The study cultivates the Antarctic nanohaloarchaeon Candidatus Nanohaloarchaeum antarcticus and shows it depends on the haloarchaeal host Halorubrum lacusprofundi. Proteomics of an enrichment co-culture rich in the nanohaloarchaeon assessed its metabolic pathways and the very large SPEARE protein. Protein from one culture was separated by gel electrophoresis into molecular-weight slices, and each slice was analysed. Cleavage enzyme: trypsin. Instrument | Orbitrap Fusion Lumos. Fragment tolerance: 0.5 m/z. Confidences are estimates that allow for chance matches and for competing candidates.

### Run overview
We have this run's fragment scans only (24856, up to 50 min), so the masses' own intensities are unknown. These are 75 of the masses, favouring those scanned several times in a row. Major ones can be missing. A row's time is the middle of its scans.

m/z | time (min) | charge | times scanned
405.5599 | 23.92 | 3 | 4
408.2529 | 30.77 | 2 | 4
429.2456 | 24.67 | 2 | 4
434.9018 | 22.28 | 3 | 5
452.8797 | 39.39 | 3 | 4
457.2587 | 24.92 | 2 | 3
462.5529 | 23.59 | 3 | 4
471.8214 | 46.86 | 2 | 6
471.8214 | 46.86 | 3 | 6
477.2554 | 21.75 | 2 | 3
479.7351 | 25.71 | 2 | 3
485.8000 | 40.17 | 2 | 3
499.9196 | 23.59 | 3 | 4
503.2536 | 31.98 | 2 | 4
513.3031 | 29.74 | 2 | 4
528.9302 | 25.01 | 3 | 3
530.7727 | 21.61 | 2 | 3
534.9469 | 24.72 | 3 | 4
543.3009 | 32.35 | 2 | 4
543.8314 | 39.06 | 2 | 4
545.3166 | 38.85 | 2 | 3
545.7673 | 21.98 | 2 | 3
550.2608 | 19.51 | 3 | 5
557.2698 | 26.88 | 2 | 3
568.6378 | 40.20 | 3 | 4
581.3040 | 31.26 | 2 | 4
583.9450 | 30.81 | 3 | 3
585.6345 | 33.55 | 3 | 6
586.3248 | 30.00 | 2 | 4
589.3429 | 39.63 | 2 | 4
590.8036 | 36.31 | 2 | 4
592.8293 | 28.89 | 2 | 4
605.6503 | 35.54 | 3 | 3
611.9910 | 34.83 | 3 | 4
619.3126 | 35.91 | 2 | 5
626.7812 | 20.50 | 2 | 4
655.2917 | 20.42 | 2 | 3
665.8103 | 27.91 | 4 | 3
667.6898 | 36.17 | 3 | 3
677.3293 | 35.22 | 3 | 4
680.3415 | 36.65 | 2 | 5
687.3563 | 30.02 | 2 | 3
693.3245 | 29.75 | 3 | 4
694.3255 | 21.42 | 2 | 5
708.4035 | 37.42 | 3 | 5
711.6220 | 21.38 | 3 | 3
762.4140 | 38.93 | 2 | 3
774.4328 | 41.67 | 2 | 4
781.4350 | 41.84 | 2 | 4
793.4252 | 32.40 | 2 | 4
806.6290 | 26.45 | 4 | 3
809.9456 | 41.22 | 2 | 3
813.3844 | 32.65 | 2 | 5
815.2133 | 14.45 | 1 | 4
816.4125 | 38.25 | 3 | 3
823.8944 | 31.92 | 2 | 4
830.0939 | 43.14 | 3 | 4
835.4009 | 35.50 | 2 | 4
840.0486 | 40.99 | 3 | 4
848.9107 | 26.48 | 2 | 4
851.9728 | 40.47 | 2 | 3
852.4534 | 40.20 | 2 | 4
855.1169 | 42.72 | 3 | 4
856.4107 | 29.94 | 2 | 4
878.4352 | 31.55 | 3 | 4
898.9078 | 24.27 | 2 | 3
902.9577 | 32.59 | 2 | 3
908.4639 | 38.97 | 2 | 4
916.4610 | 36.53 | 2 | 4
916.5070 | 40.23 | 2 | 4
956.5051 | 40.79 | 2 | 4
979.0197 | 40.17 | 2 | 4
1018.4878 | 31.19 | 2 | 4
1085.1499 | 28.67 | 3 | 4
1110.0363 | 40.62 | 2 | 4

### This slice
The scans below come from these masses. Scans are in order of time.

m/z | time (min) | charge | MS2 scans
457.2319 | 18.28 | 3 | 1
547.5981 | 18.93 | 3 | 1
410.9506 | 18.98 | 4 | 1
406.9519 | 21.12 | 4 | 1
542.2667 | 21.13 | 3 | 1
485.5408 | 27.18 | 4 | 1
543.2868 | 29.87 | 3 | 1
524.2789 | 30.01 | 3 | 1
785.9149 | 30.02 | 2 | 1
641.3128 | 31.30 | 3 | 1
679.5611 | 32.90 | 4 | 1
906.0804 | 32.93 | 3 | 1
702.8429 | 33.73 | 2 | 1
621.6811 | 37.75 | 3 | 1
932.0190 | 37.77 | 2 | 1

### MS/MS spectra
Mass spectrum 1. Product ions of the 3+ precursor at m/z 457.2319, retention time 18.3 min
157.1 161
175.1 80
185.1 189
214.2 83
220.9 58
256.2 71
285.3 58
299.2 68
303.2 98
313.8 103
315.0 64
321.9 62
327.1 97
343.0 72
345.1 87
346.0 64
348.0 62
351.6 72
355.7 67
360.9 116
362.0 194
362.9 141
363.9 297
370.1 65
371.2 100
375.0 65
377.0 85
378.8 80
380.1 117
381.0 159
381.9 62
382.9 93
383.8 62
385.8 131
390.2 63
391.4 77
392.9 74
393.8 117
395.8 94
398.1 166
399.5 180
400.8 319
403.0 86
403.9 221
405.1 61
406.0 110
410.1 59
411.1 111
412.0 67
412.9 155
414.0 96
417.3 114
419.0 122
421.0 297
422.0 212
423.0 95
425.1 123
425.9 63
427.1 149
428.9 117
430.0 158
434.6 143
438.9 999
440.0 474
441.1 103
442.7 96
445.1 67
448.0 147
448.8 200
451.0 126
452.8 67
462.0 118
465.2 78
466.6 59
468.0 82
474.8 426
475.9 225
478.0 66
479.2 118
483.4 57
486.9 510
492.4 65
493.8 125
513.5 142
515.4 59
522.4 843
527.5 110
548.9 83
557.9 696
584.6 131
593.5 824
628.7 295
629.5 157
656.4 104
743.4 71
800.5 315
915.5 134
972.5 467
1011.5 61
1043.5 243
ID: LAAAAGDGSESHKR, confident
Annotated peaks: 522.4 [y10++] | 593.5 [y12++] | 557.9 [y11++] | 486.9 [y9++] | 972.5 [y9+] | 400.8 [y7++] | 800.5 [y7+] | 628.7 [y13++] | 1043.5 [y10+] | 185.1 [b2+] | 398.1 [b5+] | 157.1 [a2+ or y1-H2O+] | 915.5 [y8+] | 527.5 [y4+] | 656.4 [y5+] | 303.2 [y2+] | 327.1 [b4+] | 175.1 [y1+] | 256.2 [b3+] | 743.4 [y6+] | 285.3 [y2-H2O+] | 220.9 [y3++]

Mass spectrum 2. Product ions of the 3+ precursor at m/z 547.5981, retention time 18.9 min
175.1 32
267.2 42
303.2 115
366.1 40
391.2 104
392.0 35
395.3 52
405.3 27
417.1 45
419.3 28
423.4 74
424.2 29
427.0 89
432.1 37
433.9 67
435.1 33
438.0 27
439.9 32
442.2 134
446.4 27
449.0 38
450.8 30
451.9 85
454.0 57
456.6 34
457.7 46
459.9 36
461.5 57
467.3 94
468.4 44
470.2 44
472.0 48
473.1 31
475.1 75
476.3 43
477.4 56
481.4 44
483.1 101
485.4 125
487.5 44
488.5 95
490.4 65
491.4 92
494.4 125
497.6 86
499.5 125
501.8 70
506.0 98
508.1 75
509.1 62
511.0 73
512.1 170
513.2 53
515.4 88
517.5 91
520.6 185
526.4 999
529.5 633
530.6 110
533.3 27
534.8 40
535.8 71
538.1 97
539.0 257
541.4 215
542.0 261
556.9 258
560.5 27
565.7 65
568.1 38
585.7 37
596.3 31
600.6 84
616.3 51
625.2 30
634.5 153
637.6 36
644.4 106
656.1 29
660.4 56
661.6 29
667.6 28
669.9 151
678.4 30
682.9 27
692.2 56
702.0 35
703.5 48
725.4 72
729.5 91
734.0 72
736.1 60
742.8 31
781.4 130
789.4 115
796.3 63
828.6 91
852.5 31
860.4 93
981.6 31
ID: RAVDAM[Oxidation]EAHDPEKR, confident
Annotated peaks: 529.5 [y4+] | 556.9 [b10++] | 669.9 [b12++] | 442.2 [b4+] | 781.4 [y6+] | 499.5 [b9++] | 789.4 [b7+] | 303.2 [y2+] | 530.6 [y4+ 13C] | 644.4 [y5+] | 391.2 [y6++] | 860.4 [b8+] | 491.4 [y8++] | 427.0 [y7++] | 600.6 [y10++] | 660.4 [b6+] | 175.1 [y1+] | 742.8 [y13++] | 852.5 [y7+]

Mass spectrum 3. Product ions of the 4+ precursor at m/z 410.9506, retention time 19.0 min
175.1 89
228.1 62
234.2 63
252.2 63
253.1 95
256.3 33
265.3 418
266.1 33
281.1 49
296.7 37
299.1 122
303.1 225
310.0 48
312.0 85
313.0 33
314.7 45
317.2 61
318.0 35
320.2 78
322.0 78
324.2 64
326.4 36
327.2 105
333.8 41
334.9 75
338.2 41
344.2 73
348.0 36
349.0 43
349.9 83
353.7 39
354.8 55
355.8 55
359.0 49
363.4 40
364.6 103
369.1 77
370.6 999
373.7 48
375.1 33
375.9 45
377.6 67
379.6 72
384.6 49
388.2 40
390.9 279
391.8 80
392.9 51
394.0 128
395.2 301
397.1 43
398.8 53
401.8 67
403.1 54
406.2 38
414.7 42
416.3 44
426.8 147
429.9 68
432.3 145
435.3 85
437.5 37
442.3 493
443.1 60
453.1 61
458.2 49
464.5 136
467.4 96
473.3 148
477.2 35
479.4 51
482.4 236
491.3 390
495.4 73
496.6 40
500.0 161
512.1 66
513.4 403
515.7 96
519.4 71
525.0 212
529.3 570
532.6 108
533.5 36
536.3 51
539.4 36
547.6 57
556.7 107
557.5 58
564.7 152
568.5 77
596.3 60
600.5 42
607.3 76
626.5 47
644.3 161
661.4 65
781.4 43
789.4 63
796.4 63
The same neutral mass as scan 2, at another charge and at about the same time. The peaks in common include that scan's b10++, y1+, y2+, y4+, y5+, y6+, y7++ and y8++.
ID: RAVDAM[Oxidation]EAHDPEKR, confident
Annotated peaks: 529.3 [y4+] | 442.3 [b4+] | 265.3 [y4++] | 513.4 [b5+] | 491.3 [y8++] | 395.2 [b7++] | 482.4 [y8-H2O++] | 303.1 [y2+] | 644.3 [y5+] | 564.7 [y9++] | 426.8 [y7++] | 432.3 [y3+] | 556.7 [b10++] | 327.2 [b3+] | 175.1 [y1+] | 789.4 [b7+] | 228.1 [b2+] | 443.1 [b4+ 13C] | 781.4 [y6+]

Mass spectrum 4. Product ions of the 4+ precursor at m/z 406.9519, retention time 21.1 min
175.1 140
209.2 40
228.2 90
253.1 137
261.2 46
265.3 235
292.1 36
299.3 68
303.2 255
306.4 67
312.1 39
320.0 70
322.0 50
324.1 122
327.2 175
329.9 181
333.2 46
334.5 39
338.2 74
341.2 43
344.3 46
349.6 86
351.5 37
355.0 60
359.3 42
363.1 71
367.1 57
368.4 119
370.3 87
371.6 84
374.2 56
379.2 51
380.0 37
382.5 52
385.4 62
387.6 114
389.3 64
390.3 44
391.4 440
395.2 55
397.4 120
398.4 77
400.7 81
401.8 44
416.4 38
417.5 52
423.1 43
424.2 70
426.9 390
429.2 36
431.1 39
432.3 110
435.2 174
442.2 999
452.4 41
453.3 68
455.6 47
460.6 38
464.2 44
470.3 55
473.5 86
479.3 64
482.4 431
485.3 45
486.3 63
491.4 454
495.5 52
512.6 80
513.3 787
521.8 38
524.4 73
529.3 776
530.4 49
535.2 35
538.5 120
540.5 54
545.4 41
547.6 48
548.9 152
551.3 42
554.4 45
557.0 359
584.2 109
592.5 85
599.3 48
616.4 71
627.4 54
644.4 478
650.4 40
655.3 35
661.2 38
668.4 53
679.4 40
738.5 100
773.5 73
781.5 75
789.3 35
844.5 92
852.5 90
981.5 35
Compared with scan 2, the neutral mass is about 15.99 Da lighter. The peaks in common include that scan's y1+, y2+, y4+, y5+, y6+, y6++, y7+ and y7++. Moved by the same mass, divided by the ion's charge: scan 2's b7+ to 773.5, b8+ to 844.5, b10++ to 548.9, y10++ to 592.5.
ID: RAVDAMEAHDPEKR, confident
Annotated peaks: 442.2 [b4+] | 513.3 [b5+] | 529.3 [y4+] | 644.4 [y5+] | 491.4 [y8++ or b9++] | 391.4 [y6++] | 482.4 [b9-H2O++ or y8-H2O++] | 426.9 [y7++] | 557.0 [y9++] | 303.2 [y2+] | 265.3 [y4++] | 327.2 [b3+] | 548.9 [b10++] | 175.1 [y1+] | 387.6 [b7++] | 432.3 [y3+] | 844.5 [b8+] | 228.2 [b2+] | 852.5 [y7+] | 592.5 [y10++] | 371.6 [y9+++] | 781.5 [y6+] | 773.5 [b7+] | 424.2 [b4-H2O+] | 299.3 [a3+] | 530.4 [y4+ 13C]

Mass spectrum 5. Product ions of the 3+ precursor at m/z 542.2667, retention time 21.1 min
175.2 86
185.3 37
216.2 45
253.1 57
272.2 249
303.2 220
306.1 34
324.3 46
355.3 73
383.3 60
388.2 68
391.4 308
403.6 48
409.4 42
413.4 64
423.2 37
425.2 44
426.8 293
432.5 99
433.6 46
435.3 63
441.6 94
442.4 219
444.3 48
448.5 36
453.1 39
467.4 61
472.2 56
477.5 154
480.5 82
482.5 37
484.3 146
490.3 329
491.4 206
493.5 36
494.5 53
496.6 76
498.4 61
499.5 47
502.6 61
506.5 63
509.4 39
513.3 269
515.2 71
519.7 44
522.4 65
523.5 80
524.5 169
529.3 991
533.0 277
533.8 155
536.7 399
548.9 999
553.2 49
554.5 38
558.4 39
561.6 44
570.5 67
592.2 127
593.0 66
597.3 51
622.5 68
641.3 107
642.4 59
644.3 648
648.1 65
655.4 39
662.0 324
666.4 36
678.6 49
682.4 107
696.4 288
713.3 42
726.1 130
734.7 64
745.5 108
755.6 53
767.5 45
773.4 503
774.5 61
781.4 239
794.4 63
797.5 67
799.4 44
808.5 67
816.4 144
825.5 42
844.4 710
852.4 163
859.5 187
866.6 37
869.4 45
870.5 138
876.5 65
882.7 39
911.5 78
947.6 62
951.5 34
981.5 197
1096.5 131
The same neutral mass as scan 4, in a different charge state and at about the same time. The peaks in common include that scan's y1+, y2+, y4+, y6+, y6++, y7+, y7++ and y10++.
ID: RAVDAMEAHDPEKR, confident
Annotated peaks: 548.9 [b10++] | 529.3 [y4+] | 844.4 [b8+] | 644.3 [y5+ or b6+] | 773.4 [b7+] | 536.7 [parent-H2O+++] | 490.3 [y13+++] | 662.0 [b12++] | 391.4 [y6++] | 426.8 [y7++] | 513.3 [b5+] | 781.4 [y6+] | 303.2 [y2+] | 442.4 [b4+] | 981.5 [y8+ or b9+] | 852.4 [y7+] | 484.3 [b13+++ or y13-H2O+++] | 1096.5 [b10+] | 726.1 [b13++ or y13-H2O++] | 592.2 [y10++] | 441.6 [b12+++] | 175.2 [y1+] | 774.5 [b7+ 13C] | 597.3 [b11++] | 425.2 [b4-NH3+]

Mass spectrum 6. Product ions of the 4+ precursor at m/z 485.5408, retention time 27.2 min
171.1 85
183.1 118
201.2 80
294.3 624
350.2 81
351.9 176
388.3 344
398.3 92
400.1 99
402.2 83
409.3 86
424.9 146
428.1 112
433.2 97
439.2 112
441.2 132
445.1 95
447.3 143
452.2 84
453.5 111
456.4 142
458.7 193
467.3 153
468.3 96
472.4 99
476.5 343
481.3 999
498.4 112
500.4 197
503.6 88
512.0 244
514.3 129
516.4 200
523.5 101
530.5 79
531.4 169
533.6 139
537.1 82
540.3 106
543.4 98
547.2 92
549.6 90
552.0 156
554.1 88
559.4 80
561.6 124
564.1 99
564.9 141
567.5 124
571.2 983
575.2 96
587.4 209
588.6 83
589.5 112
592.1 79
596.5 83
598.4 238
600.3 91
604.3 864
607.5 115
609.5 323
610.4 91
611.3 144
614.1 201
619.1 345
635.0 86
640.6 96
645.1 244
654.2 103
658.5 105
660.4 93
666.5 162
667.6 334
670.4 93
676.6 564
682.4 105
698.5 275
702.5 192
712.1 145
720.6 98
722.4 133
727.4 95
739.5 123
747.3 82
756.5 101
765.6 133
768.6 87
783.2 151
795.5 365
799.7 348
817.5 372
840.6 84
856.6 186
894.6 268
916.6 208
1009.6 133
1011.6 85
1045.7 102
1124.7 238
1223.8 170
ID: KVLSRPLVEVDDAKGLAK selected as M+1, confident
Annotated peaks: 571.2 [y16+++] | 604.3 [y17+++] | 294.3 [y6++] | 676.6 [b12++] | 817.5 [y8+] | 795.5 [b15-H2O++] | 799.7 [y15++] | 619.1 [b11++] | 388.3 [y4+] | 667.6 [b12-H2O++] | 512.0 [b9++] | 587.4 [y6+] | 916.6 [y9+] | 516.4 [y5+] | 702.5 [y7+] | 351.9 [y7++] | 712.1 [b13++] | 567.5 [b5-NH3+] | 561.6 [b10++] | 498.4 [y5-H2O+] | 1045.7 [y10+] | 523.5 [y10++] | 588.6 [y6+ 13C] | 201.2 [y2-NH3+] | 592.1 [b17-H2O+++]

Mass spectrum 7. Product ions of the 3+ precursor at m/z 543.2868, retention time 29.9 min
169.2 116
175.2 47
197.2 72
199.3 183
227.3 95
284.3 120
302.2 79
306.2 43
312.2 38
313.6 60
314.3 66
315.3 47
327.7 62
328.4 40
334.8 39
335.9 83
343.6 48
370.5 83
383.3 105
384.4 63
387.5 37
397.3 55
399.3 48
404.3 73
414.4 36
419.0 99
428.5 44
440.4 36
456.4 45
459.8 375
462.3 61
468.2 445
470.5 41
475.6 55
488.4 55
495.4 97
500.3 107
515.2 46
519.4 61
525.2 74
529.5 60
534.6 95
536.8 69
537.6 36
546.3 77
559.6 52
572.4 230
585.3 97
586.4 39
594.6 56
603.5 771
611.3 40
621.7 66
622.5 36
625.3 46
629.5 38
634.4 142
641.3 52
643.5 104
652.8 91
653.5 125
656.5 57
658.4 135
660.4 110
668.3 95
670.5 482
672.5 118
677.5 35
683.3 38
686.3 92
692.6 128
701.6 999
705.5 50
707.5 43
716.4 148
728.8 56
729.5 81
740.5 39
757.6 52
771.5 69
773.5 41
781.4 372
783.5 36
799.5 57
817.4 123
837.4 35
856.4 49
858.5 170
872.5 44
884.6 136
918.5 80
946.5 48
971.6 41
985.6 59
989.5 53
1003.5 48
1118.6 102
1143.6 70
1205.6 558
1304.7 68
ID: ILPVSDE[Carbamidomethyl]TLGYAHR, likely; alternatively ILPVSD[Carbamidomethyl]ETLGYAHR, unlikely
Positional isomers that this scan does not fully resolve.
Annotated peaks under the best match: 701.6 [y12++] | 603.5 [y10++ or y5+] | 1205.6 [y10+] | 468.2 [y12+++] | 199.3 [a2+] | 716.4 [y6+] | 692.6 [y12-H2O++] | 817.4 [y7+] | 383.3 [y3+] | 1118.6 [y9+] | 585.3 [y5-H2O+] | 227.3 [b2+] | 652.8 [y11++] | 302.2 [y5++] | 546.3 [y4+] | 1304.7 [y11+] | 799.5 [y7-H2O+] | 1003.5 [y8+] | 175.2 [y1+] | 625.3 [b6+] | 306.2 [b3-H2O+] | 312.2 [y2+]

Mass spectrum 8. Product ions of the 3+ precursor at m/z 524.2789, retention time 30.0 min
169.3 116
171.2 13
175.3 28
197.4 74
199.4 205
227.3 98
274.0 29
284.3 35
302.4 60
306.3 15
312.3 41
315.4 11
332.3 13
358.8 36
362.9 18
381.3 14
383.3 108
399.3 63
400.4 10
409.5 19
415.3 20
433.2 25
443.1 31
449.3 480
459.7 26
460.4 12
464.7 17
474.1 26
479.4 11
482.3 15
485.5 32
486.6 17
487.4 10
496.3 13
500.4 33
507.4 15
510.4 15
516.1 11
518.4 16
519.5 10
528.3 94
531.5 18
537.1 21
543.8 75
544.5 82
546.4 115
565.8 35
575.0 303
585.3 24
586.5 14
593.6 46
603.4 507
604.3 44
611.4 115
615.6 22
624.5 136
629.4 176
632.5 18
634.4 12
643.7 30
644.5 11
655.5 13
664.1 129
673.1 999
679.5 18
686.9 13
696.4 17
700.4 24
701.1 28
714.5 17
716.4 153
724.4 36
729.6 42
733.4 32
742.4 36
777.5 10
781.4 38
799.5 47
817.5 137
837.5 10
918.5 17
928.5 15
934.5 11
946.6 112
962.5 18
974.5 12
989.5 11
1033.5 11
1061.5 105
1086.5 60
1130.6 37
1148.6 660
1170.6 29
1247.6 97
ID: ILPVSDETLGYAHR, confident
Annotated peaks: 673.1 [y12++] | 1148.6 [y10+] | 603.4 [y5+] | 449.3 [y12+++] | 575.0 [y10++] | 199.4 [a2+] | 716.4 [y6+] | 817.5 [y7+] | 624.5 [y11++] | 664.1 [y12-H2O++] | 546.4 [y4+] | 946.6 [y8+] | 383.3 [y3+] | 1061.5 [y9+] | 227.3 [b2+] | 1247.6 [y11+] | 528.3 [y4-H2O+] | 302.4 [y5++] | 799.5 [y7-H2O+] | 604.3 [y5+ 13C] | 729.6 [y13++] | 312.3 [y2+] | 1130.6 [y10-H2O+] | 358.8 [y6++] | 565.8 [y10-H2O++] | 175.3 [y1+] | 474.1 [y8++] | 585.3 [y5-H2O+]

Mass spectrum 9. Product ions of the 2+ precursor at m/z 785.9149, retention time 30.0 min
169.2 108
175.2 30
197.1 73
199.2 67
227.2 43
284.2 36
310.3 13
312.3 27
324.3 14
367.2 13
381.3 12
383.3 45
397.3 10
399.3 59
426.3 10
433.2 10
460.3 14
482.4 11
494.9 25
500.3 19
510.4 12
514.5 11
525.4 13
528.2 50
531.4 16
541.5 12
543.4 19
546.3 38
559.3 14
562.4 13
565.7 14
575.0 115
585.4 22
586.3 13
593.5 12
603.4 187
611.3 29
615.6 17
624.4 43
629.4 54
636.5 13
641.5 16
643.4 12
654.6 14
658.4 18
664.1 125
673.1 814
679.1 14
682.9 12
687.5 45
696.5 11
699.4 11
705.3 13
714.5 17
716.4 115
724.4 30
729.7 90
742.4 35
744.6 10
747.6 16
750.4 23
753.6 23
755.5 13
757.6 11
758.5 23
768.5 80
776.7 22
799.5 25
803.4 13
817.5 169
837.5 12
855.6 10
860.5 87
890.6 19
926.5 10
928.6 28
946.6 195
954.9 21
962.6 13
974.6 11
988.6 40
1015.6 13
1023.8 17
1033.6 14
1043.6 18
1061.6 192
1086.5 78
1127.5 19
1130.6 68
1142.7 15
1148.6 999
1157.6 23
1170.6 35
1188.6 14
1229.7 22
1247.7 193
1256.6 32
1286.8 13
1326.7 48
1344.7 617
Same neutral mass as scan 8, at another charge and at about the same time. Recurring here: scan 8's y8+, y9+, y10+, y10++, y11+, y11++, y12++ and y13++.
ID: ILPVSDETLGYAHR, confident
Annotated peaks: 1148.6 [y10+] | 673.1 [y12++] | 1344.7 [y12+] | 946.6 [y8+] | 1247.7 [y11+] | 1061.6 [y9+] | 603.4 [y5+] | 817.5 [y7+] | 664.1 [y12-H2O++] | 575.0 [y10++] | 716.4 [y6+] | 729.7 [y13++] | 1130.6 [y10-H2O+] | 199.2 [a2+] | 528.2 [y4-H2O+] | 1326.7 [y12-H2O+] | 383.3 [y3+] | 227.2 [b2+] | 624.4 [y11++] | 546.3 [y4+] | 1170.6 [b11-H2O+] | 175.2 [y1+] | 928.6 [y8-H2O+] | 312.3 [y2+] | 799.5 [y7-H2O+] | 1229.7 [y11-H2O+] | 585.4 [y5-H2O+]

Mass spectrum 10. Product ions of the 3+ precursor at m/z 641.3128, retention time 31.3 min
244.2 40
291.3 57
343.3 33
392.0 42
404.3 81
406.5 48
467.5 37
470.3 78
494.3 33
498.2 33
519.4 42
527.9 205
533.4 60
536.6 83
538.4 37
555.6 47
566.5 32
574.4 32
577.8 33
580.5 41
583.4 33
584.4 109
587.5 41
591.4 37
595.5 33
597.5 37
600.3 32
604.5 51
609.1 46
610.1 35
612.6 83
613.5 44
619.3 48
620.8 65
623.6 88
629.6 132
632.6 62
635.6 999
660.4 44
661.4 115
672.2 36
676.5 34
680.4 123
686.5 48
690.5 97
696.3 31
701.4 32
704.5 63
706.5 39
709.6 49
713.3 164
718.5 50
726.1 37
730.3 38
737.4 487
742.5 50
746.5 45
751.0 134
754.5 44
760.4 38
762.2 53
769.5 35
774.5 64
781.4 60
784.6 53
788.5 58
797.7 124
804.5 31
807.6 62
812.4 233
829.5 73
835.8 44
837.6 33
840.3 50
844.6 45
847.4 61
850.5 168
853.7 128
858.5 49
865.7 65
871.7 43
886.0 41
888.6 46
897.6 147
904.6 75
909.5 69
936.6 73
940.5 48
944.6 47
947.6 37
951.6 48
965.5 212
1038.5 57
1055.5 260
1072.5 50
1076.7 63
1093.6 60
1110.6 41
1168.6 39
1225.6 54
ID: QSDNREVQDLGFELGSK, confident
Annotated peaks: 635.6 [parent-H2O+++] | 737.4 [y7+] | 1055.5 [b9-NH3+] | 812.4 [b7-NH3+] | 965.5 [y9+] | 527.9 [b9-H2O++] | 850.5 [y8+] | 713.3 [b6-NH3+] | 897.6 [y16++] | 751.0 [b13-H2O++] | 853.7 [y15++] | 680.4 [y6+] | 661.4 [y12++] | 584.4 [b10-H2O++ or b5-NH3+] | 536.6 [b9++] | 404.3 [y4+] | 829.5 [b7+] | 533.4 [y5+] | 1093.6 [y10+] | 291.3 [y3+] | 1072.5 [b9+]

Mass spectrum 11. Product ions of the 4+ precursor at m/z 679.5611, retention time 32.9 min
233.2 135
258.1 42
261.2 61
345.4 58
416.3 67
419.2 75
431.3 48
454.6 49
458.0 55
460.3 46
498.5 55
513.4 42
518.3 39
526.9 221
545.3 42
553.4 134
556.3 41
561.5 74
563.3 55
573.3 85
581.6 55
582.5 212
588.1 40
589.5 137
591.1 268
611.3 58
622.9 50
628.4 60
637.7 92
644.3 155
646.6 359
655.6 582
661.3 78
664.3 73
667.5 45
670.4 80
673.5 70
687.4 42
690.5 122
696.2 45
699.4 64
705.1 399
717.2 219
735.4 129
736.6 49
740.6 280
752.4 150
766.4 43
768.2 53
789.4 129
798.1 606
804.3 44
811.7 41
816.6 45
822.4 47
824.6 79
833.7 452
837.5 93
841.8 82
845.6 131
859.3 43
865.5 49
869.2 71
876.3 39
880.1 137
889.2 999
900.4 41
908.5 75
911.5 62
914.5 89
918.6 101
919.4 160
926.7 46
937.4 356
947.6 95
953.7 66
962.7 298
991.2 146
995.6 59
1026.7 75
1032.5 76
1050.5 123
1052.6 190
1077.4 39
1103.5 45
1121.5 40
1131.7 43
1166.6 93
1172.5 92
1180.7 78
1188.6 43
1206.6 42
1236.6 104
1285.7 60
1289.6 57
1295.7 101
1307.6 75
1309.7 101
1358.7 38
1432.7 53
ID: SGSDTDTASDLADAVEQGSAFHHAGLR, confident
Annotated peaks: 798.1 [y15++] | 655.6 [y12++] | 833.7 [y16++] | 705.1 [y13++] | 937.4 [b10+] | 740.6 [y14++] | 591.1 [y11++] | 717.2 [b8-H2O+] | 1052.6 [y10+] | 919.4 [b10-H2O+] | 991.2 [y19++] | 553.4 [y5+] | 735.4 [b8+] | 1050.5 [b11+] | 690.5 [y6+] | 1236.6 [b13+] | 1309.7 [y12+] | 947.6 [y18++] | 837.5 [y7+] | 1180.7 [y11+] | 1032.5 [b11-H2O+] | 1307.6 [b14+] | 908.5 [y8+] | 1026.7 [y20++] | 664.3 [b7+] | 416.3 [y4+] | 995.6 [y9+] | 345.4 [y3+] | 563.3 [b6+] | 736.6 [b8+ 13C] | 822.4 [b9+] | 1103.5 [b12-H2O+] | 545.3 [b6-H2O+] | 1121.5 [b12+]

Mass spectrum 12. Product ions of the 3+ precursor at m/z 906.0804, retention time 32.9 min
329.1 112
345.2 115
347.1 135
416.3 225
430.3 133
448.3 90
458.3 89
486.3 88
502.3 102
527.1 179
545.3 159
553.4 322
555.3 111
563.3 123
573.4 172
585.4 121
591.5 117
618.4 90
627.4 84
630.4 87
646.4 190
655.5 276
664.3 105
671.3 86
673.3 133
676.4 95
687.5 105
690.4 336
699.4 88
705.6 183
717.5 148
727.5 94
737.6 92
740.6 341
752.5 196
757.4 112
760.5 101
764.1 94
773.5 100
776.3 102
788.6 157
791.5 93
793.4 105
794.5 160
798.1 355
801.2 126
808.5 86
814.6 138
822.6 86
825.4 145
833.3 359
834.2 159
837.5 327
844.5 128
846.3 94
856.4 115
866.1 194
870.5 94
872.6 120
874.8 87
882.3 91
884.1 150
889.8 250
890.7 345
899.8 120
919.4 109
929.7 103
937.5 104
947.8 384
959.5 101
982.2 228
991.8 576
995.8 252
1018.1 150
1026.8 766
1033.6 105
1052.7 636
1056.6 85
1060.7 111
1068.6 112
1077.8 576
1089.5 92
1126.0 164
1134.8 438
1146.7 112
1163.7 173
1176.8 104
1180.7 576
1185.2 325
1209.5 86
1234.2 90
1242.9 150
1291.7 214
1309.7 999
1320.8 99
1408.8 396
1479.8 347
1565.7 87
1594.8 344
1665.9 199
ID: SGSDTDTASDLADAVEQGSAFHHAGLR selected as M+1, confident
Annotated peaks: 1309.7 [y12+] | 1026.8 [y20++] | 1052.7 [y10+] | 1180.7 [y11+] | 1134.8 [y22++] | 1408.8 [y13+] | 947.8 [y18++] | 833.3 [y16++] | 798.1 [y15++] | 1479.8 [y14+] | 1594.8 [y15+] | 740.6 [y14++] | 690.4 [y6+] | 837.5 [y7+] | 1185.2 [y23++] | 553.4 [y5+] | 416.3 [y4+] | 1291.7 [y12-H2O+] | 1665.9 [y16+] | 1163.7 [y11-NH3+] | 1242.9 [y24++] | 347.1 [b4+] | 430.3 [b5-H2O+] | 563.3 [b6+] | 345.2 [y3+] | 329.1 [b4-H2O+] | 919.4 [b10-H2O+] | 664.3 [b7+] | 937.5 [b10+] | 448.3 [b5+]

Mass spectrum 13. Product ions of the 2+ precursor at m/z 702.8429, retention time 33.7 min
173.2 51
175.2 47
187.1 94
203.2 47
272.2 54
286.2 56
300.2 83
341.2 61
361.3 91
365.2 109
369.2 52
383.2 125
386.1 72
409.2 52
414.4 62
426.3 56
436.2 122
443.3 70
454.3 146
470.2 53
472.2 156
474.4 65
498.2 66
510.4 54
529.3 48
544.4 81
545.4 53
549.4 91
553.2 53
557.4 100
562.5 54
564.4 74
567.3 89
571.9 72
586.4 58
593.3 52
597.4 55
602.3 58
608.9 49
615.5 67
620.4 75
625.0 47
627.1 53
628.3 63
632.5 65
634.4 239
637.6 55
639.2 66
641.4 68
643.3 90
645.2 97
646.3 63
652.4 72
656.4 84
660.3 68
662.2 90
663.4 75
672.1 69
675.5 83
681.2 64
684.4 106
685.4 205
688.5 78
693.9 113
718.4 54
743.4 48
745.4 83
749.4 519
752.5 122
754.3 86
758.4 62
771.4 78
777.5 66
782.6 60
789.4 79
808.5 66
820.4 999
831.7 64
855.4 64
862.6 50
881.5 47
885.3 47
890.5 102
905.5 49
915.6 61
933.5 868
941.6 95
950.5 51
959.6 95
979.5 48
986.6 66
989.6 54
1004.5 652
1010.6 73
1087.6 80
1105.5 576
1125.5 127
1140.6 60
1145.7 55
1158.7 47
ID: EGLTALADC[Carbamidomethyl]IGER, confident
Annotated peaks: 820.4 [y7+] | 933.5 [y8+] | 1004.5 [y9+] | 1105.5 [y10+] | 749.4 [y6+] | 634.4 [y5+] | 472.2 [b5+] | 454.3 [b5-H2O+] | 383.2 [b4-H2O+] | 693.9 [parent-H2O++] | 557.4 [a6+] | 187.1 [b2+] | 361.3 [y3+] | 567.3 [b6-H2O+] | 656.4 [b7+] | 300.2 [b3+] | 544.4 [y10-H2O++] | 1087.6 [y10-H2O+] | 771.4 [b8+] | 986.6 [y9-H2O+] | 474.4 [y4+] | 286.2 [y2-H2O+] | 272.2 [a3+] | 743.4 [a8+] | 175.2 [y1+]

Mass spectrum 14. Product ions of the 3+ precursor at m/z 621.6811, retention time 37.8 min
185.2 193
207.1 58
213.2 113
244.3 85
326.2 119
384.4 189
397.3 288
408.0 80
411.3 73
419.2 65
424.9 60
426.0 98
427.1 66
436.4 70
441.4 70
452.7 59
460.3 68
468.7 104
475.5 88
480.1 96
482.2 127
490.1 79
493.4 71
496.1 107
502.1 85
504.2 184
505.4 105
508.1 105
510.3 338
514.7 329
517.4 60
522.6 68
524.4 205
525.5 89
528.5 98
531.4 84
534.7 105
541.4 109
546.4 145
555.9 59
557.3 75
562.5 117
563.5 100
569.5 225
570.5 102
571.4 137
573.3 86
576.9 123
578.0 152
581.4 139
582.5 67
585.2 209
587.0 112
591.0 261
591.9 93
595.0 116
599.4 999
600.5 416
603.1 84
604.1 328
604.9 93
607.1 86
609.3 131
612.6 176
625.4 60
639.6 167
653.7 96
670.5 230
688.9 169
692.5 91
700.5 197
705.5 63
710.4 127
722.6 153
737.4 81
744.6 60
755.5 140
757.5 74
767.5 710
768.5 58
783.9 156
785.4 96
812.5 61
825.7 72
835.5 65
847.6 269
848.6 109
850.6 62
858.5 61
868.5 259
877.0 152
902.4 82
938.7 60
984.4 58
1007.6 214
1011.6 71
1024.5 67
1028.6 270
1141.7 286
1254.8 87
ID: LVPDLAIIC[Carbamidomethyl]TPPETVPK, confident
Annotated peaks: 767.5 [y7+] | 514.7 [y9++] | 397.3 [a4+] | 1141.7 [y10+] | 1028.6 [y9+] | 868.5 [y8+] | 670.5 [y6+] | 185.2 [a2+] | 384.4 [y7++] | 722.6 [b7+] | 581.4 [a6+] | 571.4 [y10++] | 609.3 [b6+] | 710.4 [b13++] | 213.2 [b2+] | 1254.8 [y11+] | 573.3 [y5+] | 244.3 [y2+] | 1011.6 [y9-NH3+] | 835.5 [b8+]

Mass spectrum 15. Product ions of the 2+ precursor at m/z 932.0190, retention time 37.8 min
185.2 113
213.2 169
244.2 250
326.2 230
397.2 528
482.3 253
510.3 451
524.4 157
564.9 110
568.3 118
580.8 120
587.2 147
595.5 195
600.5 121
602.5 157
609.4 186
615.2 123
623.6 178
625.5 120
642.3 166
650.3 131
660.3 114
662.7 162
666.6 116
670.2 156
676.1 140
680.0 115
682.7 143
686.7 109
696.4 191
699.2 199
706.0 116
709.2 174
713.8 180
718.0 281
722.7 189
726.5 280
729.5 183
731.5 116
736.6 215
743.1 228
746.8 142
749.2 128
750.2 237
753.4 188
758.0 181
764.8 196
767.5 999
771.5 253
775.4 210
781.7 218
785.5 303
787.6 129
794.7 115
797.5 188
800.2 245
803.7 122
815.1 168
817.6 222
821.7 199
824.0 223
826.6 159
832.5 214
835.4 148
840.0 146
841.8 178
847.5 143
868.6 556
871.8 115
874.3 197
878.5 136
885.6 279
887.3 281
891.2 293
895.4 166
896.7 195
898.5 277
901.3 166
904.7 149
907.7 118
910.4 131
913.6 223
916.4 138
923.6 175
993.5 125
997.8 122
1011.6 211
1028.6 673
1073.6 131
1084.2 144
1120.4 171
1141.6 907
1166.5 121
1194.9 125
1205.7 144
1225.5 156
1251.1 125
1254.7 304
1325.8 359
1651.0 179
Same neutral mass as scan 14, at another charge and at about the same time. Recurring here: that scan's b2+, b6+, y2+, y7+, y8+, y9+, y10+ and y11+.
ID: LVPDLAIIC[Carbamidomethyl]TPPETVPK, confident
Annotated peaks: 767.5 [y7+] | 1141.6 [y10+] | 1028.6 [y9+] | 868.6 [y8+] | 397.2 [a4+] | 510.3 [a5+] | 1325.8 [y12+] | 1254.7 [y11+] | 244.2 [y2+] | 326.2 [y3-NH3+] | 1011.6 [y9-NH3+] | 609.4 [b6+] | 1651.0 [y15+] | 213.2 [b2+] | 185.2 [a2+]

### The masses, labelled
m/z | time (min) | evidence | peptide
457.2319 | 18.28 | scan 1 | LAAAAGDGSESHKR
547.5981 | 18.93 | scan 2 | RAVDAM[Oxidation]EAHDPEKR
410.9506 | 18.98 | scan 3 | RAVDAM[Oxidation]EAHDPEKR
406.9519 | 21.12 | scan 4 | RAVDAMEAHDPEKR
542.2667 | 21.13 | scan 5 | RAVDAMEAHDPEKR
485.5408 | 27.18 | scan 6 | KVLSRPLVEVDDAKGLAK selected as M+1
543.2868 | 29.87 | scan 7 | ILPVSDE[Carbamidomethyl]TLGYAHR (uncertain)
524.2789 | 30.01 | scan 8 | ILPVSDETLGYAHR
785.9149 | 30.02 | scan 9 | ILPVSDETLGYAHR
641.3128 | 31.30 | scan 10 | QSDNREVQDLGFELGSK
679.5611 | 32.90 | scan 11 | SGSDTDTASDLADAVEQGSAFHHAGLR
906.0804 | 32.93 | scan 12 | SGSDTDTASDLADAVEQGSAFHHAGLR selected as M+1
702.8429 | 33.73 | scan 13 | EGLTALADC[Carbamidomethyl]IGER
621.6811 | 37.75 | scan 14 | LVPDLAIIC[Carbamidomethyl]TPPETVPK
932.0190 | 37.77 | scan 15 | LVPDLAIIC[Carbamidomethyl]TPPETVPK